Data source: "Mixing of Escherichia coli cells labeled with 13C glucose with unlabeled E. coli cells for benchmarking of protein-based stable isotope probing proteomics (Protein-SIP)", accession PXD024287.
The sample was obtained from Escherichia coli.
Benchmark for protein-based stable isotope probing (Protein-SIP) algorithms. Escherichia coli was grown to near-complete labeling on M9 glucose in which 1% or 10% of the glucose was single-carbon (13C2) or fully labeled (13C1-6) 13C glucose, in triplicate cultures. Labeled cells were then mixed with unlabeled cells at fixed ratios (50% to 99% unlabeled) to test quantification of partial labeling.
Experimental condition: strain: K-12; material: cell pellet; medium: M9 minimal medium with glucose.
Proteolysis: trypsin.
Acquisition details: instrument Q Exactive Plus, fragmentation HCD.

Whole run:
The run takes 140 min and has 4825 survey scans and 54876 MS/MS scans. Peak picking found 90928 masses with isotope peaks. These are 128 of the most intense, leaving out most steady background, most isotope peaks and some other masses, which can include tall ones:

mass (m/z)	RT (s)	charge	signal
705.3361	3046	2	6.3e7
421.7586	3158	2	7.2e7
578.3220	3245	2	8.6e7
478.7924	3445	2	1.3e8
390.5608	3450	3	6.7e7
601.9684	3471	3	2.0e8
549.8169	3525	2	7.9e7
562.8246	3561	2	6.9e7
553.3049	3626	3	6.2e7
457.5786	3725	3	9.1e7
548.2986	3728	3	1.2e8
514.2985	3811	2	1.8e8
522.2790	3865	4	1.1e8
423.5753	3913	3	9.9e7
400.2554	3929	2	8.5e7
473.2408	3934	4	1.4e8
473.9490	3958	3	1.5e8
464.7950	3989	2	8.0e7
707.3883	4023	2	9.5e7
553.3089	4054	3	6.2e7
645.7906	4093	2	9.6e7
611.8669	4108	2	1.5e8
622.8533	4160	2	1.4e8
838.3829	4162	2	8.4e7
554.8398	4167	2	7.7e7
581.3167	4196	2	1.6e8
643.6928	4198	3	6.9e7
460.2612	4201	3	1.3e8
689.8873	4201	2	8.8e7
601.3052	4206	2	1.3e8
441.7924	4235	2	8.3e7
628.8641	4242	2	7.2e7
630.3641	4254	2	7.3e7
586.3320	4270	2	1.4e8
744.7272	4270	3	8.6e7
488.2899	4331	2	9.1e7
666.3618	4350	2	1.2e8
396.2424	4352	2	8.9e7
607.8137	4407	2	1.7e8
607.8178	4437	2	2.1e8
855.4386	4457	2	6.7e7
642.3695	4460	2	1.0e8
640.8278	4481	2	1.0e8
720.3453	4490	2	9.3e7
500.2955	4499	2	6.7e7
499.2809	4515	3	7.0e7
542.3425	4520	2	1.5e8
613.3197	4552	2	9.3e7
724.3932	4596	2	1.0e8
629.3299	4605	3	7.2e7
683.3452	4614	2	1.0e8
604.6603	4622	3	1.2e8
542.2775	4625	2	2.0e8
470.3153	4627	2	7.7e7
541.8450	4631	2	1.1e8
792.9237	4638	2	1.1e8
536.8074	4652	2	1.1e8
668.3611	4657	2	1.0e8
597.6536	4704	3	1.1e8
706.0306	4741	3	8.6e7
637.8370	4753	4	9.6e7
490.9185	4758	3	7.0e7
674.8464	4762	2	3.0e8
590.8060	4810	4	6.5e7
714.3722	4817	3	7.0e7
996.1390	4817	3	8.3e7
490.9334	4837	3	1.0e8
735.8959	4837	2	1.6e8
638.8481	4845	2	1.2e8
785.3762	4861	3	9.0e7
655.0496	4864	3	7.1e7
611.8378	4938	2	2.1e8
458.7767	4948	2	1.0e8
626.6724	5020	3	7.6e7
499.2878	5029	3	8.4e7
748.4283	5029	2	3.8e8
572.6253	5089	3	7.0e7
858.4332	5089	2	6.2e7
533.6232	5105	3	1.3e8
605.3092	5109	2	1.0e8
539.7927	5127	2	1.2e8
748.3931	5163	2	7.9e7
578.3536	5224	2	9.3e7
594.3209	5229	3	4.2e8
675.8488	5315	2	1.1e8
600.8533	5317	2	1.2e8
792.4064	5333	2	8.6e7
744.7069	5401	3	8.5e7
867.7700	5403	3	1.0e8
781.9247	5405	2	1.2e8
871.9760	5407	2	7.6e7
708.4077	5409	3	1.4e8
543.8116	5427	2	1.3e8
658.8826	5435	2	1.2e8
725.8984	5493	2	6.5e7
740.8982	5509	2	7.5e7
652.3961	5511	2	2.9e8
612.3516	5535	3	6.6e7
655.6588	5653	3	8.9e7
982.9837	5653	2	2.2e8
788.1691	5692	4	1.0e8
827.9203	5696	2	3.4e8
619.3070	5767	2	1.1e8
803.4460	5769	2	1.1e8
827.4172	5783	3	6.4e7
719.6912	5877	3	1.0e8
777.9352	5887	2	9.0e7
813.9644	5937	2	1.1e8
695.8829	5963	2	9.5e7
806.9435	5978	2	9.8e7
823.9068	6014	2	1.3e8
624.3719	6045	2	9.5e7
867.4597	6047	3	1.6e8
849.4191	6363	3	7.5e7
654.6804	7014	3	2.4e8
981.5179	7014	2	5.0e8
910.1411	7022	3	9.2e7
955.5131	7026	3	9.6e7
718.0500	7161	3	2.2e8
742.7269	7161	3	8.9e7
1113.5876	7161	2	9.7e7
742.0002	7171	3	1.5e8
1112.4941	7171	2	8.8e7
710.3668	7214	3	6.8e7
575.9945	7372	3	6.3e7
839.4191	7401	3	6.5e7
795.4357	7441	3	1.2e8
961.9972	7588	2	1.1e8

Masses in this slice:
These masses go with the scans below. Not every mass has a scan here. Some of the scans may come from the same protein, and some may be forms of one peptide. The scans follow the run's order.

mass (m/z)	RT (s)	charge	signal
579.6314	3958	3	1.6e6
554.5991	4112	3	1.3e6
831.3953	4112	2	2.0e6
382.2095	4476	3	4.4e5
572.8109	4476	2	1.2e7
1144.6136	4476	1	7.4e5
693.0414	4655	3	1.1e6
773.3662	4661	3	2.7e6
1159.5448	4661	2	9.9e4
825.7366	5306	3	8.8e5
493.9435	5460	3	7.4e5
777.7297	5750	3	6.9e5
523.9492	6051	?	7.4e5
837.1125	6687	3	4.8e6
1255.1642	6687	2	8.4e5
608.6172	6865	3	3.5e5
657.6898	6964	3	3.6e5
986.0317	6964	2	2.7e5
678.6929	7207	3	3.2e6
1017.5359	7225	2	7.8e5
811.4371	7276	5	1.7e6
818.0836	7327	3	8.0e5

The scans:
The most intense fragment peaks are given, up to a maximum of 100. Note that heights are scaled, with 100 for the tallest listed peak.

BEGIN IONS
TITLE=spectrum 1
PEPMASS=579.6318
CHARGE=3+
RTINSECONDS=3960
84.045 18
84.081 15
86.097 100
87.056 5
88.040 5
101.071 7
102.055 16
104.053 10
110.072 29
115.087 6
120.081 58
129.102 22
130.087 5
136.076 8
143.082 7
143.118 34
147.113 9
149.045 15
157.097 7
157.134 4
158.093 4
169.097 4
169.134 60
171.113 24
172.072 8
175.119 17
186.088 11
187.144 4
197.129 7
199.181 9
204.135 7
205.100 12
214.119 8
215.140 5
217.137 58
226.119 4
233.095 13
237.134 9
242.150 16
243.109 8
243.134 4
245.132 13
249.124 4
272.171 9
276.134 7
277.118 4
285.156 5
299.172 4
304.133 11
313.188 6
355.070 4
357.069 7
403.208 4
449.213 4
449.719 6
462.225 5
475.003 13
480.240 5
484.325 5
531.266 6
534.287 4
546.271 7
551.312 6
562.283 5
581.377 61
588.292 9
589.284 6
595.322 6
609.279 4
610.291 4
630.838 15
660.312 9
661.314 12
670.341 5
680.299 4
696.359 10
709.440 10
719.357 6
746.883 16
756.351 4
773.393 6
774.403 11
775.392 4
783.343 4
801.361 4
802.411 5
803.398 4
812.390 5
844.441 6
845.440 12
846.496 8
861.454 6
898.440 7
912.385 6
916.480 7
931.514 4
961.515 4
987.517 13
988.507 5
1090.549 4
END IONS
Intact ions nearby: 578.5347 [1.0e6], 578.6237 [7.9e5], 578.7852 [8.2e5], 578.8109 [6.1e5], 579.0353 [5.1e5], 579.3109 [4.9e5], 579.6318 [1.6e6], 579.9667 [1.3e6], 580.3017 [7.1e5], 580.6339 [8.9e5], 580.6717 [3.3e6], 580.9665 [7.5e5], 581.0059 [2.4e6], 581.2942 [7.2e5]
Peak assignments: 84.045 [imm. E-H2O] | 86.097 [imm. L/I] | 88.040 [imm. D] | 101.071 [imm. Q] | 102.055 [imm. E] | 104.053 [imm. M] | 110.072 [imm. H] | 158.093 [y1-NH3] | 175.119 [y1] | 217.137 [a2] | 245.132 [b2] | 304.133 [TMA internal] | 484.325 [y4] | 581.377 [y5] | 595.322 [y10 2+] | 630.838 [y11 2+] | 696.359 [y12 2+] | 709.440 [y6] | 746.883 [y13 2+] | 803.398 [y14-H2O 2+] | 846.496 [y7] | 961.515 [y8]
Assignment: IMTMAVEDHQPPLVR
Certainty: 99%

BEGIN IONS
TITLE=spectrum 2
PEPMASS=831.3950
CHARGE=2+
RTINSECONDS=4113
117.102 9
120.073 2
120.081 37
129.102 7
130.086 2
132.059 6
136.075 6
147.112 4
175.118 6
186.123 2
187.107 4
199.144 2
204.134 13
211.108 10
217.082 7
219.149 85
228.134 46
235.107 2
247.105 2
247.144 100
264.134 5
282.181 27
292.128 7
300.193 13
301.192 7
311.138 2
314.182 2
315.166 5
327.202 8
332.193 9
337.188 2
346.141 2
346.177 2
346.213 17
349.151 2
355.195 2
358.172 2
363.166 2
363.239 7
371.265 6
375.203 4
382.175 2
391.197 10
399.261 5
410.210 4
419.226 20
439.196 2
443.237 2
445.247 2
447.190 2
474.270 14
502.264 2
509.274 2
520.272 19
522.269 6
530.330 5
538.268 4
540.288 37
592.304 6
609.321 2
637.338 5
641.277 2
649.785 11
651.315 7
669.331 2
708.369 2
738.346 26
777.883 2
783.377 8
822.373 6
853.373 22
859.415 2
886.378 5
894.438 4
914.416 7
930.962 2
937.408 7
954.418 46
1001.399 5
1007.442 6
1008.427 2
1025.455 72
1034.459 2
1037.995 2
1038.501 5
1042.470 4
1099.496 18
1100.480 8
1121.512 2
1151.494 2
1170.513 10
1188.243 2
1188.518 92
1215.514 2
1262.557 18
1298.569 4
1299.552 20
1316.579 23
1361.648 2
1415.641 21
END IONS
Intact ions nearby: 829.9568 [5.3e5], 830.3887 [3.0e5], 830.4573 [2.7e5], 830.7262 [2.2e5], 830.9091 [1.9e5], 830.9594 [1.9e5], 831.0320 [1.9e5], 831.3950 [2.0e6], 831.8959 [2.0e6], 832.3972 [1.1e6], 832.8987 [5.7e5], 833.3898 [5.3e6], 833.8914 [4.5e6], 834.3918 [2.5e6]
Peak assignments: 120.081 [imm. F] | 129.102 [y1-H2O] | 130.086 [y1-NH3] | 136.075 [imm. Y] | 147.112 [y1] | 186.123 [y2-H2O] | 187.107 [y2-NH3] | 199.144 [VV internal] | 204.134 [y2] | 217.082 [TD internal] | 219.149 [a2] | 228.134 [VQ internal] | 235.107 [YA internal] | 247.144 [b2] | 264.134 [QY-CO internal] | 292.128 [QY internal] | 314.182 [y3-H2O] | 315.166 [y3-NH3] | 327.202 [VVQ internal] | 332.193 [y3] | 346.213 [b3] | 363.166 [QYA internal] | 391.197 [VQY internal] | 419.226 [y4] | 474.270 [b4] | 502.264 [y5-H2O] | 520.272 [y5] | 637.338 [b5] | 649.785 [y12-H2O 2+] | 651.315 [y6] | 708.369 [b6] | 738.346 [y7] | 853.373 [y8] | 954.418 [y9] | 1007.442 [y10-H2O] | 1008.427 [y10-NH3] | 1025.455 [y10] | 1170.513 [y11-H2O] | 1188.518 [y11] | 1298.569 [y12-H2O] | 1299.552 [y12-NH3] | 1316.579 [y12] | 1415.641 [y13]
Assignment: FVVQYATDSMTSQGK
Certainty: 99%

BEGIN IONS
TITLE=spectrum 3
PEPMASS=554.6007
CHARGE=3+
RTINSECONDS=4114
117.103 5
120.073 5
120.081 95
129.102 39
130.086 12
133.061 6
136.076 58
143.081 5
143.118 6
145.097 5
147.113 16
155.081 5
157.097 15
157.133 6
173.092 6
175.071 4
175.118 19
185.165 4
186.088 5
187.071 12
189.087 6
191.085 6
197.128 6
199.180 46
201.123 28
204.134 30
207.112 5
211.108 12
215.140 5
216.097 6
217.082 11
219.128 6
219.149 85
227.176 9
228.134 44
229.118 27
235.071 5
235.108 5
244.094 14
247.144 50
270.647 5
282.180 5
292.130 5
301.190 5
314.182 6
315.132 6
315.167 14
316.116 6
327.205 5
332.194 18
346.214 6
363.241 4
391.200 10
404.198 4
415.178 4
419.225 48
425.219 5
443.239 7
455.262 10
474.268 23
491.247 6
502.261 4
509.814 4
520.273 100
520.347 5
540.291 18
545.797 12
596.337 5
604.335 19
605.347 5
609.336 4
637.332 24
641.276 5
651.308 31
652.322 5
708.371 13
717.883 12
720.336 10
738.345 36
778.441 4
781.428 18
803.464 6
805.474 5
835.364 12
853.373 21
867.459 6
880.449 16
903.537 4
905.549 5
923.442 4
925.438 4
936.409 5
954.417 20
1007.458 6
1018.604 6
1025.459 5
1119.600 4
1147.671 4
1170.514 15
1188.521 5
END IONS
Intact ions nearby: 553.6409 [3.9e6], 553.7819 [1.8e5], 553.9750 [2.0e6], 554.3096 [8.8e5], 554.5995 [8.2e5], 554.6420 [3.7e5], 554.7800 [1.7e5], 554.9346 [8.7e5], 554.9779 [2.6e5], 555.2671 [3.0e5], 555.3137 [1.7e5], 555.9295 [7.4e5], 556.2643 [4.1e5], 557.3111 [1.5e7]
Same neutral mass as scan 2, at another charge and at about the same time. Recurring here: scan 2's y4, y5, y6, y7, y8, y9, y10 and y11.
Peak assignments: 120.081 [imm. F] | 129.102 [y1-H2O] | 130.086 [y1-NH3] | 136.076 [imm. Y] | 145.097 [AT-CO internal] | 147.113 [y1] | 155.081 [AT-H2O internal] | 173.092 [AT internal] | 186.088 [QG internal] | 189.087 [TS internal] | 204.134 [y2] | 207.112 [YA-CO internal] | 216.097 [SQ internal] | 217.082 [TD internal] | 219.149 [a2] | 228.134 [VQ internal] | 235.108 [YA internal] | 247.144 [b2] | 292.130 [QY internal] | 314.182 [y3-H2O] | 315.167 [y3-NH3] | 327.205 [VVQ internal] | 332.194 [y3] | 346.214 [b3] | 391.200 [VQY internal] | 419.225 [y4] | 474.268 [b4] | 502.261 [y5-H2O] | 520.273 [y5] | 609.336 [a5] | 637.332 [b5] | 651.308 [y6] | 708.371 [b6] | 720.336 [y7-H2O] | 738.345 [y7] | 835.364 [y8-H2O] | 853.373 [y8] | 936.409 [y9-H2O] | 954.417 [y9] | 1025.459 [y10] | 1170.514 [y11-H2O] | 1188.521 [y11]
Assignment: FVVQYATDSMTSQGK
Certainty: 99%

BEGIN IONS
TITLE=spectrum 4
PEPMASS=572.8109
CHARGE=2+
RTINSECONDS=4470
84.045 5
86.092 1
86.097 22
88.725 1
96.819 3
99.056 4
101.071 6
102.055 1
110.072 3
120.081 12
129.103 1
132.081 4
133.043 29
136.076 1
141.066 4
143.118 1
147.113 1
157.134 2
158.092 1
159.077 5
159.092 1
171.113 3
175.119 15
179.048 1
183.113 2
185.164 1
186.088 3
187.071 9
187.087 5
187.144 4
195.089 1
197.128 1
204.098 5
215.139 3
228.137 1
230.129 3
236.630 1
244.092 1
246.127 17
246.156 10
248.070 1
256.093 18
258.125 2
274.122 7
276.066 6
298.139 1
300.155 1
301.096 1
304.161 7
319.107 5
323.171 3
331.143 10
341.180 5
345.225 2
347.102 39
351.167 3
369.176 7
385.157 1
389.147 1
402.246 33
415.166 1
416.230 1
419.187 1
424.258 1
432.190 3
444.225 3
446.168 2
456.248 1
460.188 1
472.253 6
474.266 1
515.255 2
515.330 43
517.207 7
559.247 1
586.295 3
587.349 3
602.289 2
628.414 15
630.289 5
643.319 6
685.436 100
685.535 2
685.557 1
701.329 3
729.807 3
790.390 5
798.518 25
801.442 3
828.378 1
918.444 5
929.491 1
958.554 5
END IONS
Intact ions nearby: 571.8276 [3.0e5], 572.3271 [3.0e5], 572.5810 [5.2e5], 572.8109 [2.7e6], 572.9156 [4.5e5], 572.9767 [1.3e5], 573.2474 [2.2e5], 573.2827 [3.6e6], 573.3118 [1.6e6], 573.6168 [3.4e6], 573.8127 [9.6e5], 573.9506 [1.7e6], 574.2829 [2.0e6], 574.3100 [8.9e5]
Peak assignments: 86.097 [imm. L/I] | 133.043 [imm. C(cam)] | 158.092 [y1-NH3] | 159.077 [a2] | 175.119 [y1] | 187.071 [b2] | 246.127 [C[Carbamidomethyl]L-CO internal] | 246.156 [y2] | 248.070 [DC[Carbamidomethyl]-CO internal] | 274.122 [C[Carbamidomethyl]L internal] | 276.066 [DC[Carbamidomethyl] internal] | 319.107 [a3] | 331.143 [C[Carbamidomethyl]LG internal] | 345.225 [y3] | 347.102 [b3] | 389.147 [DC[Carbamidomethyl]L internal] | 402.246 [y4] | 432.190 [a4] | 444.225 [C[Carbamidomethyl]LGI internal] | 446.168 [DC[Carbamidomethyl]LG internal] | 460.188 [b4] | 515.330 [y5] | 517.207 [b5] | 628.414 [y6] | 630.289 [b6] | 685.436 [y7] | 798.518 [y8] | 958.554 [y9]
Assignment: ADC[Carbamidomethyl]LGIIGVAR
Certainty: 99%
Probably co-isolated: LGEAMQAVQFGNPAER/3 at m/z 573.28, with 171.113 [b2] | 300.155 [b3] | 304.161 [y2] | 472.253 [y4] | 586.295 [y5] | 643.319 [y6] | 701.329 [b7] | 790.390 [y7] | 918.444 [y8]

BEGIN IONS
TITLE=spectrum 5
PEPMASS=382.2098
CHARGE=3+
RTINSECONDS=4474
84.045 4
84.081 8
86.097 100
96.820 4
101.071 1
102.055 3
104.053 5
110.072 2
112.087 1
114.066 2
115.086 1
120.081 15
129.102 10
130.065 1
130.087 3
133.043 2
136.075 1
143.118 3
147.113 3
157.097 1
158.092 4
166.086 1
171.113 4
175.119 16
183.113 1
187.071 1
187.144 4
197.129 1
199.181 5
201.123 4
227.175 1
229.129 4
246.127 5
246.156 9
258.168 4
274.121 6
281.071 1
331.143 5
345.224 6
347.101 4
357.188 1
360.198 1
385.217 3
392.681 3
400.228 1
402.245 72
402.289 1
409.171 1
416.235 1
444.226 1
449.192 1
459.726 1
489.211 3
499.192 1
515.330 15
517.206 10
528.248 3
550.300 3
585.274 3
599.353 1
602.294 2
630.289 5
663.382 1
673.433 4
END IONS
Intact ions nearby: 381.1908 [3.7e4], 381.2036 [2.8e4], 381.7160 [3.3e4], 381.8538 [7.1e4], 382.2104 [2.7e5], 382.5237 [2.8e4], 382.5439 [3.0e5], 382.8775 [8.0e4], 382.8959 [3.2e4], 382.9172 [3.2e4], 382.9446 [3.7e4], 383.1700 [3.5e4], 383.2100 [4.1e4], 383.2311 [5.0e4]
The same neutral mass as scan 4, in a different charge state and at about the same time. Shared peaks include that scan's b3, b5, b6, y1, y2, y3, y4 and y5.
Peak assignments: 86.097 [imm. L/I] | 112.087 [imm. R-NH3] | 129.102 [GV-CO internal] | 133.043 [imm. C(cam)] | 143.118 [LG-CO internal] | 157.097 [GV internal] | 158.092 [y1-NH3] | 171.113 [LG internal] | 175.119 [y1] | 187.071 [b2] | 199.181 [II-CO internal] | 227.175 [II internal] | 229.129 [y2-NH3] | 246.127 [C[Carbamidomethyl]L-CO internal] | 246.156 [y2] | 258.168 [y5 2+] | 274.121 [C[Carbamidomethyl]L internal] | 331.143 [C[Carbamidomethyl]LG internal] | 345.224 [y3] | 347.101 [b3] | 385.217 [y4-NH3] | 402.245 [y4] | 444.226 [C[Carbamidomethyl]LGI internal] | 489.211 [a5] | 499.192 [b5-H2O] | 515.330 [y5] | 517.206 [b5] | 602.294 [a6] | 630.289 [b6]
Assignment: ADC[Carbamidomethyl]LGIIGVAR
Certainty: 99%

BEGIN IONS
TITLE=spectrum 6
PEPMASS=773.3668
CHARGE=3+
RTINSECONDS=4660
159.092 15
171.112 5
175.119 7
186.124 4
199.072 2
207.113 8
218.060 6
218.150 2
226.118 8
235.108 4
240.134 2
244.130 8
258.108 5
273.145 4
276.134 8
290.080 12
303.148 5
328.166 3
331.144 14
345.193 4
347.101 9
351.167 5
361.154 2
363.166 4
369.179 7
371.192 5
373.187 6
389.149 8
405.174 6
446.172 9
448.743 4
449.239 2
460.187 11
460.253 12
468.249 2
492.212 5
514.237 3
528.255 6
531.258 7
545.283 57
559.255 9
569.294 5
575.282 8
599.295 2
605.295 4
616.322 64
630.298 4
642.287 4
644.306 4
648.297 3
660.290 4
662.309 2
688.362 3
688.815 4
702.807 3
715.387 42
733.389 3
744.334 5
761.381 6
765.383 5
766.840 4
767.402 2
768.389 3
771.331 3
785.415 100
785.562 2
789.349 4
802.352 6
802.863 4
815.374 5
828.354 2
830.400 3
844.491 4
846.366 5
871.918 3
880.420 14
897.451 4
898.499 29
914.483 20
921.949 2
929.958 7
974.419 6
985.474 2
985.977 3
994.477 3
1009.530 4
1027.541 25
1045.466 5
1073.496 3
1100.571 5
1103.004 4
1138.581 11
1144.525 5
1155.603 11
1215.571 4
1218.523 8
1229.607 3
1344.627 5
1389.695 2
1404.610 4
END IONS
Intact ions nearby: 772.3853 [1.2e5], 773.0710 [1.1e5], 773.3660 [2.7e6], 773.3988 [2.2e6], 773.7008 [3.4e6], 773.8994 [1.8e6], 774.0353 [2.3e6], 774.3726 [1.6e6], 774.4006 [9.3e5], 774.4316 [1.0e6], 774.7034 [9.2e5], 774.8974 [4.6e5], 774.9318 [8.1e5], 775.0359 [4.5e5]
Peak assignments: 159.092 [imm. W] | 171.112 [b2] | 175.119 [y1] | 186.124 [GK internal] | 218.060 [GC[Carbamidomethyl] internal] | 273.145 [y4 2+] | 290.080 [C[Carbamidomethyl]E internal] | 303.148 [a3] | 331.144 [b3] | 347.101 [GC[Carbamidomethyl]E internal] | 389.149 [C[Carbamidomethyl]EV internal] | 446.172 [GC[Carbamidomethyl]EV internal] | 448.743 [y8-H2O 2+] | 449.239 [y8-NH3 2+] | 460.187 [b4] | 528.255 [y4-NH3] | 531.258 [a5] | 545.283 [y4] | 559.255 [b5] | 599.295 [y5-NH3] | 616.322 [y5] | 642.287 [b6-H2O] | 702.807 [b12 2+] | 715.387 [y6] | 765.383 [y13 2+] | 766.840 [b13 2+] | 771.331 [b7-H2O] | 789.349 [b7] | 802.352 [b14 2+] | 828.354 [b8-H2O] | 846.366 [b8] | 871.918 [y15-NH3 2+] | 880.420 [y15 2+] | 897.451 [y8-NH3] | 914.483 [y8] | 929.958 [y16 2+] | 985.474 [y17-H2O 2+] | 985.977 [y17-NH3 2+] | 994.477 [y17 2+] | 1100.571 [y9] | 1103.004 [y19 2+] | 1218.523 [b11] | 1229.607 [y10] | 1344.627 [y11] | 1404.610 [b12]
Assignment: LGC[Carbamidomethyl]EVTEGKDEWQAVAPSWR
Certainty: 99%
Probably co-isolated: GVSFQELPIDGNAAK/2 at m/z 773.40, with 218.150 [y2] | 244.130 [b3] | 460.253 [y5] | 575.282 [y6] | 648.297 [b6] | 688.362 [y7] | 761.381 [b7] | 785.415 [y8] | 898.499 [y9] | 1027.541 [y10] | 1155.603 [y11] | 1389.695 [y13]

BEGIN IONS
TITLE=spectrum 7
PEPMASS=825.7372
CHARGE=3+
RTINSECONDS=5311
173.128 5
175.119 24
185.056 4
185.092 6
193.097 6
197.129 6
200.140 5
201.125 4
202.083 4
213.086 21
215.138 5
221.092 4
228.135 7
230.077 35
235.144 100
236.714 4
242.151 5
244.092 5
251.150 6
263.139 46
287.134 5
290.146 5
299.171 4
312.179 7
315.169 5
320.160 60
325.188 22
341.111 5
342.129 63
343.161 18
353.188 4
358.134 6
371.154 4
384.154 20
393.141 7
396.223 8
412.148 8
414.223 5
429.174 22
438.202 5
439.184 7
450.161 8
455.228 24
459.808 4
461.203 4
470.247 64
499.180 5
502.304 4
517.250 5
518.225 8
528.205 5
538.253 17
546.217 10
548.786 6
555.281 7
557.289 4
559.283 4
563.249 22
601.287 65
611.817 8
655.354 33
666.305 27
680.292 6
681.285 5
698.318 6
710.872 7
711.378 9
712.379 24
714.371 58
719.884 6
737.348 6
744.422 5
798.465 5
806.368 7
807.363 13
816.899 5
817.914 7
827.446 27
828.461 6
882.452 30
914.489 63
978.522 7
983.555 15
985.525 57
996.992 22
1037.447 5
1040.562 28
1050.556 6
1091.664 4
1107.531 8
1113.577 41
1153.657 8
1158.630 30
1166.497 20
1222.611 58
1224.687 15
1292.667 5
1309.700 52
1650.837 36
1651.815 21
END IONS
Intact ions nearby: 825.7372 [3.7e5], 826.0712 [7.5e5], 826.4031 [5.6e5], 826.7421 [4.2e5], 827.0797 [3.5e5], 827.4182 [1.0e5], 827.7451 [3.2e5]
Peak assignments: 175.119 [y1] | 185.092 [PD-CO internal] | 193.097 [YG-CO internal] | 197.129 [PV internal] | 200.140 [VQ-CO internal] | 202.083 [NN[Deamidated]-CO internal] | 213.086 [PD internal] | 221.092 [YG internal] | 228.135 [VQ internal] | 230.077 [NN[Deamidated] internal] | 235.144 [a2] | 263.139 [b2] | 287.134 [QAS internal] | 299.171 [VQA internal] | 312.179 [y2] | 320.160 [b3] | 325.188 [PVQ internal] | 342.129 [PDE internal] | 343.161 [NN[Deamidated]I internal] | 384.154 [YGY internal] | 393.141 [YNN[Deamidated] internal] | 396.223 [PVQA internal] | 439.184 [PDEP internal] | 450.161 [GYNN[Deamidated] internal] | 470.247 [y4] | 538.253 [PDEPV internal] | 548.786 [y10-NH3 2+] | 557.289 [y10 2+] | 601.287 [y5] | 655.354 [y12 2+] | 666.305 [PDEPVQ internal] | 710.872 [y13-H2O 2+] | 711.378 [y13-H2O 2+ isotope] | 714.371 [y6] | 719.884 [y13 2+] | 807.363 [b7-H2O] | 816.899 [y15-H2O 2+] | 827.446 [y7] | 882.452 [y16 2+] | 914.489 [y8] | 985.525 [y9] | 996.992 [y18 2+] | 1037.447 [b9] | 1113.577 [y10] | 1166.497 [b10] | 1292.667 [y12-NH3] | 1309.700 [y12] | 1650.837 [y15]
Assignment: VYGYNN[Deamidated]IPDEPVQASLIMGTHR
Certainty: 60%
Also possible: VYGYN[Deamidated]NIPDEPVQASLIMGTHR (prob. 40%)

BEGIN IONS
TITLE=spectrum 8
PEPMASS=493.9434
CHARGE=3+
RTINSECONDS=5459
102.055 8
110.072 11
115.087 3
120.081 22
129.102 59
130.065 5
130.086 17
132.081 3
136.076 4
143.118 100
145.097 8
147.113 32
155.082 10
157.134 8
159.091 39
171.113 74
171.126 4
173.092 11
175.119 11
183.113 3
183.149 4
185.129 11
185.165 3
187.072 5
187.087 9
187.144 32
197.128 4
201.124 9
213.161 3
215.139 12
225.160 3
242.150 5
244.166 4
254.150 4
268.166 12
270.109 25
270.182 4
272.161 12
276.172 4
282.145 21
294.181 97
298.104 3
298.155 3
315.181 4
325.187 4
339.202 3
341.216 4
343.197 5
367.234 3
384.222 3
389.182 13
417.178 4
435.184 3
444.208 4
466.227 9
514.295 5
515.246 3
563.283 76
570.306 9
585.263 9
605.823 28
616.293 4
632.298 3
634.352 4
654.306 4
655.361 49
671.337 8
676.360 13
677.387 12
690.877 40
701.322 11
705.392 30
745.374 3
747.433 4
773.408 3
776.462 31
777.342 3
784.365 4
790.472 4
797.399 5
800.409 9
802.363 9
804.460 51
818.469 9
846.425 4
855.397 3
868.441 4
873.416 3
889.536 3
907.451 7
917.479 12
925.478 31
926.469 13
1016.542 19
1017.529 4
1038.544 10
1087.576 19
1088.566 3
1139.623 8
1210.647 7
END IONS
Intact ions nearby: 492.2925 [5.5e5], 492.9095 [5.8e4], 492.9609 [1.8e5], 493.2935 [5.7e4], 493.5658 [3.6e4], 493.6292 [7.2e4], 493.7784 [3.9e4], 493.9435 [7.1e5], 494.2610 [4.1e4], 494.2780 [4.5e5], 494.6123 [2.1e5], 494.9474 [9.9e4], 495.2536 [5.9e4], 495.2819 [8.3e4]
Peak assignments: no assignments
Assignment: no peptide assigned

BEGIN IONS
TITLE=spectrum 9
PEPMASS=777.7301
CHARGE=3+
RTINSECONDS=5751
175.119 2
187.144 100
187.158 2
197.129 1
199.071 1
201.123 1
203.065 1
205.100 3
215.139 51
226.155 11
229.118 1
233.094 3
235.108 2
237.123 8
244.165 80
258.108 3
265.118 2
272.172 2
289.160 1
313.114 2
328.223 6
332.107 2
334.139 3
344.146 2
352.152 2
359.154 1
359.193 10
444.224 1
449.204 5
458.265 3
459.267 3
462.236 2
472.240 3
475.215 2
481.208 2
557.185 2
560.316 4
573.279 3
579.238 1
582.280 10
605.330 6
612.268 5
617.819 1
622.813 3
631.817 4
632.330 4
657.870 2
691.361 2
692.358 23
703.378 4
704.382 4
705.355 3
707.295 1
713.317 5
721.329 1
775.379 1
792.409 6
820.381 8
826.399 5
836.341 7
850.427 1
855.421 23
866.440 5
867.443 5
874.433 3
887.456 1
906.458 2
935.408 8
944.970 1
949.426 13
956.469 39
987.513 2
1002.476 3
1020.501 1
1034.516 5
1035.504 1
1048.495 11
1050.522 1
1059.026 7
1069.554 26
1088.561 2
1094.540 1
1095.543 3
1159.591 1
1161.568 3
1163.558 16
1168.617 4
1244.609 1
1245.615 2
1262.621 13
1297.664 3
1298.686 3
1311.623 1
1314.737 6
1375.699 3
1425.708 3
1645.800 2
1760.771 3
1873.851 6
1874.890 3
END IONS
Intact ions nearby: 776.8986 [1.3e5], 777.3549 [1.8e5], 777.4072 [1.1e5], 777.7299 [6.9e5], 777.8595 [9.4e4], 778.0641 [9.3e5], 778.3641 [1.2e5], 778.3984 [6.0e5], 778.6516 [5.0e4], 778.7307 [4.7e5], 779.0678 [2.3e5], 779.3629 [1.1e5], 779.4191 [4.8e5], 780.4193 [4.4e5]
Peak assignments: 187.144 [a2] | 197.129 [b2-H2O] | 201.123 [LN[Deamidated]-CO internal] | 215.139 [b2] | 226.155 [y2-H2O] | 229.118 [LN[Deamidated] internal] | 235.108 [SF internal] | 237.123 [TY-CO internal] | 244.165 [y2] | 258.108 [QE internal] | 265.118 [TY internal] | 328.223 [b3] | 334.139 [TYS-H2O internal] | 344.146 [LN[Deamidated]D internal] | 352.152 [TYS internal] | 359.154 [N[Deamidated]DK internal] | 359.193 [y3] | 449.204 [SFVD internal] | 458.265 [y4] | 472.240 [LN[Deamidated]DK internal] | 573.279 [b10-H2O 2+] | 582.280 [b10 2+] | 605.330 [y5] | 622.813 [b11-H2O 2+] | 631.817 [b11 2+] | 692.358 [y6] | 855.421 [y7] | 887.456 [y15 2+] | 906.458 [b8] | 944.970 [y16 2+] | 956.469 [y8] | 1002.476 [y17 2+] | 1034.516 [b9] | 1035.504 [b18-H2O 2+] | 1050.522 [y18-NH3 2+] | 1059.026 [y18 2+] | 1069.554 [y9] | 1163.558 [b10] | 1168.617 [y10] | 1244.609 [b11-H2O] | 1245.615 [b11-NH3] | 1262.621 [b11] | 1297.664 [y11] | 1375.699 [b12] | 1425.708 [y12] | 1645.800 [y14]
Assignment: TLLN[Deamidated]DKGYQEVITYSFVDPK
Certainty: 99%

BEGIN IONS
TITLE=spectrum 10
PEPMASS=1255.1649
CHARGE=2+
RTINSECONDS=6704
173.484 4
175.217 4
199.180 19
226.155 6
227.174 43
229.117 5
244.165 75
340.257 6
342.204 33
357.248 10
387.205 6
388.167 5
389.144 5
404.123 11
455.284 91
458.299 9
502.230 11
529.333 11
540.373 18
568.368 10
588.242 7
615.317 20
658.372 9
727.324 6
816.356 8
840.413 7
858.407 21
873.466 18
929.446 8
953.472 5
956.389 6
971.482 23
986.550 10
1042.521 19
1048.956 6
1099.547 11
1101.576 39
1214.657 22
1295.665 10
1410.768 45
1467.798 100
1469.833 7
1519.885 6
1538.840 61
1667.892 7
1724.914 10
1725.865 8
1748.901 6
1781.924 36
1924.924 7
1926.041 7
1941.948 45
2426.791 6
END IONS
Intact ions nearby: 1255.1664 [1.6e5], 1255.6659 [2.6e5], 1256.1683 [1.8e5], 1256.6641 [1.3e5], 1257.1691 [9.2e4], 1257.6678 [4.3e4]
Peak assignments: 199.180 [a2] | 226.155 [y2-H2O] | 227.174 [b2] | 229.117 [ID internal] | 244.165 [y2] | 340.257 [b3] | 342.204 [LID internal] | 357.248 [y3] | 404.123 [C[Carbamidomethyl]GGE internal] | 455.284 [b4] | 458.299 [y4] | 502.230 [IDIC[Carbamidomethyl] internal] | 529.333 [y5] | 540.373 [a5] | 568.368 [b5] | 658.372 [y6] | 873.466 [y8] | 953.472 [b9-H2O] | 971.482 [b9] | 986.550 [y9] | 1042.521 [b10] | 1099.547 [b11] | 1101.576 [y10] | 1214.657 [y11] | 1295.665 [b13] | 1410.768 [y13] | 1467.798 [y14] | 1538.840 [y15] | 1667.892 [y16] | 1724.914 [y17] | 1781.924 [y18] | 1924.924 [y19-NH3] | 1941.948 [y19]
Assignment: LLIDIC[Carbamidomethyl]GGEAGPVIDITNEATLPK
Certainty: 99%

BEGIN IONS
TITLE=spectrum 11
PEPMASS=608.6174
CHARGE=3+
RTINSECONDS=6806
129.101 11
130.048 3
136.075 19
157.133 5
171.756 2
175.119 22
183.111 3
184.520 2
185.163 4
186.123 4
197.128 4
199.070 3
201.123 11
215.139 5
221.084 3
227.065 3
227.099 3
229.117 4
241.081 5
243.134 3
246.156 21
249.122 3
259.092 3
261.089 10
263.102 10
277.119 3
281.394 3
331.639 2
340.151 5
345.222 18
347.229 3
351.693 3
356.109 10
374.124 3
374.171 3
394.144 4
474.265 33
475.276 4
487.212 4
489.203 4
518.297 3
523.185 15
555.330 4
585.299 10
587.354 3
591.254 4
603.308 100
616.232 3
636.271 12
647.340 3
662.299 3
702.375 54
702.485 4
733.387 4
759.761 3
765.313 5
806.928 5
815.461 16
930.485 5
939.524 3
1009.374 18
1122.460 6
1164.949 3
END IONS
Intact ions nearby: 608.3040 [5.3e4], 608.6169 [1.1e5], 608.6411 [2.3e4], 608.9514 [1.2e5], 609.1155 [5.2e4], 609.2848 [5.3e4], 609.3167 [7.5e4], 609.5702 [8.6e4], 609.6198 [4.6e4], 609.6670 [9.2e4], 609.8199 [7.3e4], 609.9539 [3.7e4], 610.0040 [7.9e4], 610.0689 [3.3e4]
Peak assignments: 175.119 [y1] | 201.123 [DL-CO internal] | 215.139 [EI-CO internal] | 229.117 [DL internal] | 241.081 [EE-H2O internal] | 243.134 [EI internal] | 246.156 [y2] | 259.092 [EE internal] | 261.089 [ME internal] | 263.102 [b2] | 345.222 [y3] | 351.693 [y6 2+] | 374.171 [MEI internal] | 394.144 [b3] | 474.265 [y4] | 489.203 [DMEI internal] | 523.185 [b4] | 585.299 [y5-H2O] | 603.308 [y5] | 636.271 [b5] | 702.375 [y6] | 765.313 [b6] | 815.461 [y7] | 930.485 [y8] | 1009.374 [b8] | 1122.460 [b9]
Assignment: FDMEIEEDLVEEVAR
Certainty: 99%

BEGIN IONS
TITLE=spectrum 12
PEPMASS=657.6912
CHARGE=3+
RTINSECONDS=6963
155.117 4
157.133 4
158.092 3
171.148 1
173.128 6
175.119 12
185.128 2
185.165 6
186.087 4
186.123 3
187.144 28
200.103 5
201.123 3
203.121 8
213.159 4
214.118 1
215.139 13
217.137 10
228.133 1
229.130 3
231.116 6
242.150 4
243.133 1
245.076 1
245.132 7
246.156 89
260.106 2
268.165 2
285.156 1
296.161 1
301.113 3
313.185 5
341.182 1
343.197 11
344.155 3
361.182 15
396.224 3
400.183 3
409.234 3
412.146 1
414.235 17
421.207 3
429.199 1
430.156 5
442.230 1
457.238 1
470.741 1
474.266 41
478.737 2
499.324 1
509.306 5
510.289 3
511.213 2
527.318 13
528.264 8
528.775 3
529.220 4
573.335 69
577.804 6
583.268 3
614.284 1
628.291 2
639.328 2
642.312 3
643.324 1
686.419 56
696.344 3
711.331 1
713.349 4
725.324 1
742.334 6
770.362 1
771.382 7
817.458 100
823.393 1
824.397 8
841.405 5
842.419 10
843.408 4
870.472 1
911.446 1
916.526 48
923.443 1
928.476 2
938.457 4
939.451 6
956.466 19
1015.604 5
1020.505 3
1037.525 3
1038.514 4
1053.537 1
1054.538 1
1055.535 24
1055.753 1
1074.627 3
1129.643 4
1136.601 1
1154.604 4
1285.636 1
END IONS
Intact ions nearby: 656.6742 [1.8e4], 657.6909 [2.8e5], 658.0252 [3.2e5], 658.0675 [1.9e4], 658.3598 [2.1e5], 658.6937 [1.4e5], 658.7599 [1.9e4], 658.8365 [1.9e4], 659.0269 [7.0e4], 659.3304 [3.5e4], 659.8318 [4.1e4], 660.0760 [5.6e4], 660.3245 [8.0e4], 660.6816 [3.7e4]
Peak assignments: 157.133 [AI-CO internal] | 158.092 [y1-NH3] | 175.119 [y1] | 185.128 [AI internal] | 185.165 [LV-CO internal] | 186.087 [AN internal] | 186.123 [NV-CO internal] | 187.144 [a2] | 200.103 [QA internal] | 203.121 [VM-CO internal] | 213.159 [LV internal] | 214.118 [NV internal] | 215.139 [b2] | 217.137 [ML-CO internal] | 229.130 [y2-NH3] | 231.116 [VM internal] | 242.150 [LQ internal] | 243.133 [IE internal] | 245.076 [ED internal] | 245.132 [ML internal] | 246.156 [y2] | 285.156 [ANV internal] | 301.113 [DAN internal] | 313.185 [LQA internal] | 343.197 [b3] | 344.155 [y3-NH3] | 361.182 [y3] | 396.224 [b4-H2O] | 400.183 [DANV internal] | 409.234 [y7 2+] | 414.235 [b4] | 429.199 [AIED internal] | 430.156 [EDAN internal] | 442.230 [QAIE internal] | 457.238 [y4-NH3] | 474.266 [y4] | 499.324 [a5] | 509.306 [b5-H2O] | 510.289 [b5-NH3] | 527.318 [b5] | 573.335 [y5] | 639.328 [b6-NH3] | 686.419 [y6] | 771.382 [b7] | 817.458 [y7] | 842.419 [b8] | 916.526 [y8] | 928.476 [a9] | 938.457 [b9-H2O] | 956.466 [b9] | 1015.604 [y9] | 1037.525 [b10-H2O] | 1038.514 [b10-NH3] | 1055.535 [b10] | 1129.643 [y10] | 1136.601 [b11-H2O] | 1154.604 [b11] | 1285.636 [b12]
Assignment: TLQAIEDANVVMLVIDAR
Certainty: 99%

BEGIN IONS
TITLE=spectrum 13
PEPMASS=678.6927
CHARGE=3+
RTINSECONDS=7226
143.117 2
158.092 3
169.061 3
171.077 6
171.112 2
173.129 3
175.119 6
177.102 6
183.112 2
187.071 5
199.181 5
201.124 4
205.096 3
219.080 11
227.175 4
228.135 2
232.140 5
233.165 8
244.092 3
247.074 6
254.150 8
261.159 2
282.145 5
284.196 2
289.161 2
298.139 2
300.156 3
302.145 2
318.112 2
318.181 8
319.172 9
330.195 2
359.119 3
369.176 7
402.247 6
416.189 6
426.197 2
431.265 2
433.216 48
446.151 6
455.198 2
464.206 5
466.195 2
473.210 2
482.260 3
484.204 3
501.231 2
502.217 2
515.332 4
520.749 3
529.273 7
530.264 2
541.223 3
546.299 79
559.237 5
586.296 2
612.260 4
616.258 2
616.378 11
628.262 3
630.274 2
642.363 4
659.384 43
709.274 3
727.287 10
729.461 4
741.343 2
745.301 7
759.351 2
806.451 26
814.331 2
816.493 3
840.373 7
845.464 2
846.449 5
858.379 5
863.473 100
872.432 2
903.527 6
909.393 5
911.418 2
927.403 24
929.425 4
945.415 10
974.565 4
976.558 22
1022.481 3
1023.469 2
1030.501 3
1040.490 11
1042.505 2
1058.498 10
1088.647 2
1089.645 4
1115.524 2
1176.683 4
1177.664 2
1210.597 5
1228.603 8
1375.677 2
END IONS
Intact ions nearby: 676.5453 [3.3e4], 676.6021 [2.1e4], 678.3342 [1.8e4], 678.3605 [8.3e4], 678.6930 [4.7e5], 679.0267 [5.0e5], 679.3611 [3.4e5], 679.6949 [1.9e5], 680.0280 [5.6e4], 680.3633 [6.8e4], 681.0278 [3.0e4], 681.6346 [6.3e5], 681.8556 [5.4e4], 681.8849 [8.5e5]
Peak assignments: 143.117 [GI-CO internal] | 158.092 [y1-NH3] | 169.061 [b2-H2O] | 171.112 [GI internal] | 173.129 [IS-CO internal] | 175.119 [y1] | 177.102 [GF-CO internal] | 183.112 [IS-H2O internal] | 187.071 [b2] | 199.181 [LL-CO internal] | 201.124 [IS internal] | 205.096 [GF internal] | 227.175 [LL internal] | 228.135 [LN internal] | 232.140 [y2] | 233.165 [FI-CO internal] | 244.092 [DQ internal] | 261.159 [FI internal] | 282.145 [b3-H2O] | 284.196 [LLG internal] | 300.156 [b3] | 302.145 [y3-NH3] | 318.181 [LGF internal] | 319.172 [y3] | 330.195 [y6 2+] | 359.119 [DQD internal] | 369.176 [b4-H2O] | 416.189 [y4-NH3] | 431.265 [LLGF internal] | 433.216 [y4] | 446.151 [SDQD internal] | 484.204 [b5-H2O] | 502.217 [b5] | 529.273 [y5-NH3] | 546.299 [y5] | 612.260 [b6-H2O] | 630.274 [b6] | 642.363 [y6-NH3] | 659.384 [y6] | 727.287 [b7-H2O] | 745.301 [b7] | 806.451 [y7] | 840.373 [b8-H2O] | 845.464 [y8-H2O] | 846.449 [y8-NH3] | 858.379 [b8] | 863.473 [y8] | 927.403 [b9-H2O] | 945.415 [b9] | 976.558 [y9] | 1030.501 [a10] | 1040.490 [b10-H2O] | 1058.498 [b10] | 1089.645 [y10] | 1176.683 [y11] | 1210.597 [b12-H2O] | 1228.603 [b12] | 1375.677 [b13]
Assignment: EGISDQDLSLLGFILNSGR
Certainty: 90%
Probably co-isolated: DMATGEIEVLASSLTIINR/3 at m/z 678.36, with 247.074 [b2] | 289.161 [y2] | 318.112 [b3] | 402.247 [y3] | 515.332 [y4] | 616.378 [y5] | 729.461 [y6] | 816.493 [y7] | 903.527 [y8] | 974.565 [y9]

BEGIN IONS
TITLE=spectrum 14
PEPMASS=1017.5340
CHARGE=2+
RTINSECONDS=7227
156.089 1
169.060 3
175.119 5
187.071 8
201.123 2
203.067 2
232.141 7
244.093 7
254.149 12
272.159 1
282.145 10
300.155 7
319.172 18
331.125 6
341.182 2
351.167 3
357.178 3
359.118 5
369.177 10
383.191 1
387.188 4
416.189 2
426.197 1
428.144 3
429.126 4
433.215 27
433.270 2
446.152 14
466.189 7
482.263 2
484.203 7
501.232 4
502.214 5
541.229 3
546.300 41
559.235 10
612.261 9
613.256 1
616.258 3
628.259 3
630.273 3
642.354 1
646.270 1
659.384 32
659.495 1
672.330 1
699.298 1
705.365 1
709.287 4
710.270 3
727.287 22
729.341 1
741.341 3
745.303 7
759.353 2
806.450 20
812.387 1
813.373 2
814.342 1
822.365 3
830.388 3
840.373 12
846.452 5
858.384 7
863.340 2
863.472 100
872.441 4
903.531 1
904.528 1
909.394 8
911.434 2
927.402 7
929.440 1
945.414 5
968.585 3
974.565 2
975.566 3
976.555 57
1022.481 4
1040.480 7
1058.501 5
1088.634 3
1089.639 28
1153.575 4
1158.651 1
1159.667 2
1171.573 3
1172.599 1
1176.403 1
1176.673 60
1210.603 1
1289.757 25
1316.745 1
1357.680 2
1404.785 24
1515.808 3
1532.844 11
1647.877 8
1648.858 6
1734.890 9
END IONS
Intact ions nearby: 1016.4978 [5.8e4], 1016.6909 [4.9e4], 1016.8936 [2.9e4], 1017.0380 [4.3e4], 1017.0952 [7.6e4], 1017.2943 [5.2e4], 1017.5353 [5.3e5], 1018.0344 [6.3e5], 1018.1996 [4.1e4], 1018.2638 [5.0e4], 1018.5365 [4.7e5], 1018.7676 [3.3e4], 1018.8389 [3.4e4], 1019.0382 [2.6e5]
The same neutral mass as scan 13, in a different charge state and at about the same time. The peaks in common include scan 13's y4, y5, y6, y7, y8, y9, y10 and y11.
Peak assignments: 169.060 [b2-H2O] | 175.119 [y1] | 187.071 [b2] | 201.123 [IS internal] | 203.067 [SD internal] | 232.141 [y2] | 244.093 [DQ internal] | 272.159 [a3] | 282.145 [b3-H2O] | 300.155 [b3] | 319.172 [y3] | 331.125 [SDQ internal] | 357.178 [QDL internal] | 359.118 [DQD internal] | 369.177 [b4-H2O] | 387.188 [b4] | 416.189 [y4-NH3] | 433.215 [y4] | 446.152 [SDQD internal] | 484.203 [b5-H2O] | 502.214 [b5] | 546.300 [y5] | 612.261 [b6-H2O] | 630.273 [b6] | 642.354 [y6-NH3] | 659.384 [y6] | 727.287 [b7-H2O] | 745.303 [b7] | 806.450 [y7] | 830.388 [a8] | 840.373 [b8-H2O] | 846.452 [y8-NH3] | 858.384 [b8] | 863.472 [y8] | 927.402 [b9-H2O] | 945.414 [b9] | 976.555 [y9] | 1040.480 [b10-H2O] | 1058.501 [b10] | 1089.639 [y10] | 1153.575 [b11-H2O] | 1171.573 [b11] | 1176.673 [y11] | 1210.603 [b12-H2O] | 1289.757 [y12] | 1404.785 [y13] | 1515.808 [y14-NH3] | 1532.844 [y14] | 1647.877 [y15] | 1734.890 [y16]
Assignment: EGISDQDLSLLGFILNSGR
Certainty: 90%

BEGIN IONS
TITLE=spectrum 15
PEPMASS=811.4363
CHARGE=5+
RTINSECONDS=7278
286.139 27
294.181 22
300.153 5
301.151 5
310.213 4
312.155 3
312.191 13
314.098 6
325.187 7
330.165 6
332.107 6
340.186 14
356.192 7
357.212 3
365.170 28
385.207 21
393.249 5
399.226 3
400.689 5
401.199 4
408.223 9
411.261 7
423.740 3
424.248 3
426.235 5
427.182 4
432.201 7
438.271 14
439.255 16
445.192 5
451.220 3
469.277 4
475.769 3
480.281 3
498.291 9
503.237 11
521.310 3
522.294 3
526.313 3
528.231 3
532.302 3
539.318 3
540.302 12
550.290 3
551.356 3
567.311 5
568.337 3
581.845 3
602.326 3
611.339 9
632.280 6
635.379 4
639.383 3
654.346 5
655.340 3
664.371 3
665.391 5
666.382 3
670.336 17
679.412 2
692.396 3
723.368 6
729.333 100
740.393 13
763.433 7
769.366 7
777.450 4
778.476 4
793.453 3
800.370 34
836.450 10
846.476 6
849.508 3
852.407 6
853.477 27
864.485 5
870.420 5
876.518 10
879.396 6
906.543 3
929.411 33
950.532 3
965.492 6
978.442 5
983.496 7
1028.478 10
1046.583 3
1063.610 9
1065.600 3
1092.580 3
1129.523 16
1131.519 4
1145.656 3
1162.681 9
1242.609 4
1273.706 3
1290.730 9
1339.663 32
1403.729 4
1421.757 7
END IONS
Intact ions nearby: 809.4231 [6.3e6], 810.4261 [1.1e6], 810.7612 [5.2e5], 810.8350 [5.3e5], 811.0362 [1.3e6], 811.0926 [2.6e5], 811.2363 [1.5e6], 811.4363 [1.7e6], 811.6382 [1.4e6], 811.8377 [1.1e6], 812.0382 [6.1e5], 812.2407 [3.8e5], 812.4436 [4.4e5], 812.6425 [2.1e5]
Peak assignments: 286.139 [b3] | 294.181 [TLP-H2O internal] | 300.153 [VEA internal] | 310.213 [PLV internal] | 312.155 [TID-H2O internal] | 312.191 [TLP internal] | 314.098 [DDT-H2O internal] | 325.187 [PVGA internal] | 330.165 [TID internal] | 332.107 [DDT internal] | 340.186 [PEI internal] | 356.192 [LNQ internal] | 357.212 [a4] | 365.170 [y6 2+] | 385.207 [b4] | 400.689 [y7 2+] | 401.199 [ATID internal] | 411.261 [PITV internal] | 426.235 [PVGAT internal] | 427.182 [EAPE internal] | 432.201 [y3] | 439.255 [PLVE internal] | 445.192 [TIDD internal] | 469.277 [LNQL internal] | 480.281 [b5-H2O] | 498.291 [b5] | 503.237 [y4] | 539.318 [PVGATI internal] | 540.302 [PITVE internal] | 611.339 [PITVEA internal] | 632.280 [y5] | 670.336 [y12 2+] | 723.368 [b7-NH3] | 729.333 [y6] | 740.393 [b7] | 800.370 [y7] | 836.450 [b8-NH3] | 853.477 [b8] | 929.411 [y8] | 950.532 [b9] | 1028.478 [y9] | 1046.583 [b10-NH3] | 1063.610 [b10] | 1129.523 [y10] | 1145.656 [b11-NH3] | 1162.681 [b11] | 1242.609 [y11] | 1273.706 [b12-H2O] | 1339.663 [y12]
Assignment: DVAVLNQLPLVEPEIVPVGATIDDTLPITVEAPEAC[Carbamidomethyl]PR selected as M+2
Certainty: 90%

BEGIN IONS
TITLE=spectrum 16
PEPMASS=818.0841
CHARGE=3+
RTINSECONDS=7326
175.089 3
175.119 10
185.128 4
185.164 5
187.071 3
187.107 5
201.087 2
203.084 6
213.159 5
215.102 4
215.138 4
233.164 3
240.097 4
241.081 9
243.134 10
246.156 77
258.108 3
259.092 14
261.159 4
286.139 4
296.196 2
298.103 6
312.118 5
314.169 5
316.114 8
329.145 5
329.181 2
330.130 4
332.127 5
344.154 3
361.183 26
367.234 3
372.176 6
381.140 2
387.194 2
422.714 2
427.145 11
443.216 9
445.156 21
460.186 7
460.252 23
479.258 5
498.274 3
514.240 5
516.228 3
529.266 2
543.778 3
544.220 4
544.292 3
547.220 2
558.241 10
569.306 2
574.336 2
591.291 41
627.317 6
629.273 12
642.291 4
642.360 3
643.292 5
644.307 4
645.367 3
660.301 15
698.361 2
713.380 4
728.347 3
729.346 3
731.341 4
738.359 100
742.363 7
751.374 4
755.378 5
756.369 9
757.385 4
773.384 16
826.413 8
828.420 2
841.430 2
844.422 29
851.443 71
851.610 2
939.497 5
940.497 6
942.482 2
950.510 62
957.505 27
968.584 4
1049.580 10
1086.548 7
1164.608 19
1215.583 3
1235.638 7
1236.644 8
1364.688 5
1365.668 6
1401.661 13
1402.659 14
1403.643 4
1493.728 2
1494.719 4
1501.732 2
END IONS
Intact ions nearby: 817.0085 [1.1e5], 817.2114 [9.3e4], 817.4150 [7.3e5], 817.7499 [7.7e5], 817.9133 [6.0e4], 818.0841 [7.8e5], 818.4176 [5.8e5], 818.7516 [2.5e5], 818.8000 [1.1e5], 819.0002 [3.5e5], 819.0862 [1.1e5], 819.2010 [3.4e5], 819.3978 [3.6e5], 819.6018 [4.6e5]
Peak assignments: 175.089 [a2] | 175.119 [y1] | 185.128 [LA internal] | 185.164 [VL-CO internal] | 187.071 [AD internal] | 187.107 [DV-CO internal] | 201.087 [AE internal] | 203.084 [b2] | 213.159 [VL internal] | 215.102 [DV internal] | 215.138 [IE-CO internal] | 233.164 [LF-CO internal] | 240.097 [EQ-H2O internal] | 241.081 [EE-H2O internal] | 243.134 [IE internal] | 246.156 [y2] | 258.108 [EQ internal] | 259.092 [EE internal] | 261.159 [LF internal] | 286.139 [ADV internal] | 298.103 [EAD-H2O internal] | 312.118 [EEA-H2O internal] | 314.169 [AIE internal] | 316.114 [EAD internal] | 329.145 [AEQ internal] | 329.181 [QSL internal] | 330.130 [EEA internal] | 332.127 [b3] | 344.154 [y3-NH3] | 361.183 [y3] | 372.176 [IEE internal] | 443.216 [AIEE internal] | 445.156 [EEAD internal] | 460.186 [b4] | 460.252 [y4] | 547.220 [b5] | 591.291 [y5] | 642.291 [b6-H2O] | 643.292 [b6-H2O isotope] | 660.301 [b6] | 738.359 [y6] | 755.378 [b7-H2O] | 773.384 [b7] | 826.413 [b8-H2O] | 844.422 [b8] | 851.443 [y7] | 939.497 [b9-H2O] | 940.497 [b9-H2O isotope] | 950.510 [y8] | 957.505 [b9] | 1049.580 [y9] | 1086.548 [b10] | 1164.608 [y10] | 1215.583 [b11] | 1235.638 [y11] | 1236.644 [y11 isotope] | 1364.688 [y12] | 1401.661 [b13] | 1402.659 [b13 isotope] | 1493.728 [y13] | 1494.719 [y13 isotope]
Assignment: MAEQSLLAIEEADVVLFMVDAR selected as M+2
Certainty: 99%

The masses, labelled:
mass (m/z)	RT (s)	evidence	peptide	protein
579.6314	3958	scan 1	IMTMAVEDHQPPLVR	der
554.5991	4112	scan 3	FVVQYATDSMTSQGK	lamB
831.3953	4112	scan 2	FVVQYATDSMTSQGK	lamB
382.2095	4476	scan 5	ADC[Carbamidomethyl]LGIIGVAR	pheT
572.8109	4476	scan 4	ADC[Carbamidomethyl]LGIIGVAR	pheT
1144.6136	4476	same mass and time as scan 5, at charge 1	ADC[Carbamidomethyl]LGIIGVAR	pheT
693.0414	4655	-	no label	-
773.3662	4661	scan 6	LGC[Carbamidomethyl]EVTEGKDEWQAVAPSWR	pheT
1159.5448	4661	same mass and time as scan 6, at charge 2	LGC[Carbamidomethyl]EVTEGKDEWQAVAPSWR	pheT
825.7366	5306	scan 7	VYGYNN[Deamidated]IPDEPVQASLIMGTHR (site uncertain)	pheT
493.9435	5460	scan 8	no label	-
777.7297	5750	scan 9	TLLN[Deamidated]DKGYQEVITYSFVDPK	pheT
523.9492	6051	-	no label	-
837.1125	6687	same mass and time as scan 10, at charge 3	LLIDIC[Carbamidomethyl]GGEAGPVIDITNEATLPK	pheT
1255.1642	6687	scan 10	LLIDIC[Carbamidomethyl]GGEAGPVIDITNEATLPK	pheT
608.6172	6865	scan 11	FDMEIEEDLVEEVAR	pheT
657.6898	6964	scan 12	TLQAIEDANVVMLVIDAR	der
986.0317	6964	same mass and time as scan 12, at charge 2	TLQAIEDANVVMLVIDAR	der
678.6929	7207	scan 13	EGISDQDLSLLGFILNSGR	der
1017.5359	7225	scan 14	EGISDQDLSLLGFILNSGR	der
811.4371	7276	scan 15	DVAVLNQLPLVEPEIVPVGATIDDTLPITVEAPEAC[Carbamidomethyl]PR selected as M+2	pheT
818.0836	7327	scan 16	MAEQSLLAIEEADVVLFMVDAR selected as M+2	der

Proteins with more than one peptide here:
- Scans 1, 12, 13, 14 and 16: 4 peptides of GTPase Der (der, P0A6P6). These scans cover residues 71-92, 278-314 and 387-401 of its 490 residues.
- Scans 4, 5, 6, 7, 9, 10, 11 and 15: 7 peptides of Phenylalanine--tRNA ligase beta subunit (pheT, Q8XE32). These scans cover residues 167-215, 379-402, 433-489 and 500-519 of its 795 residues.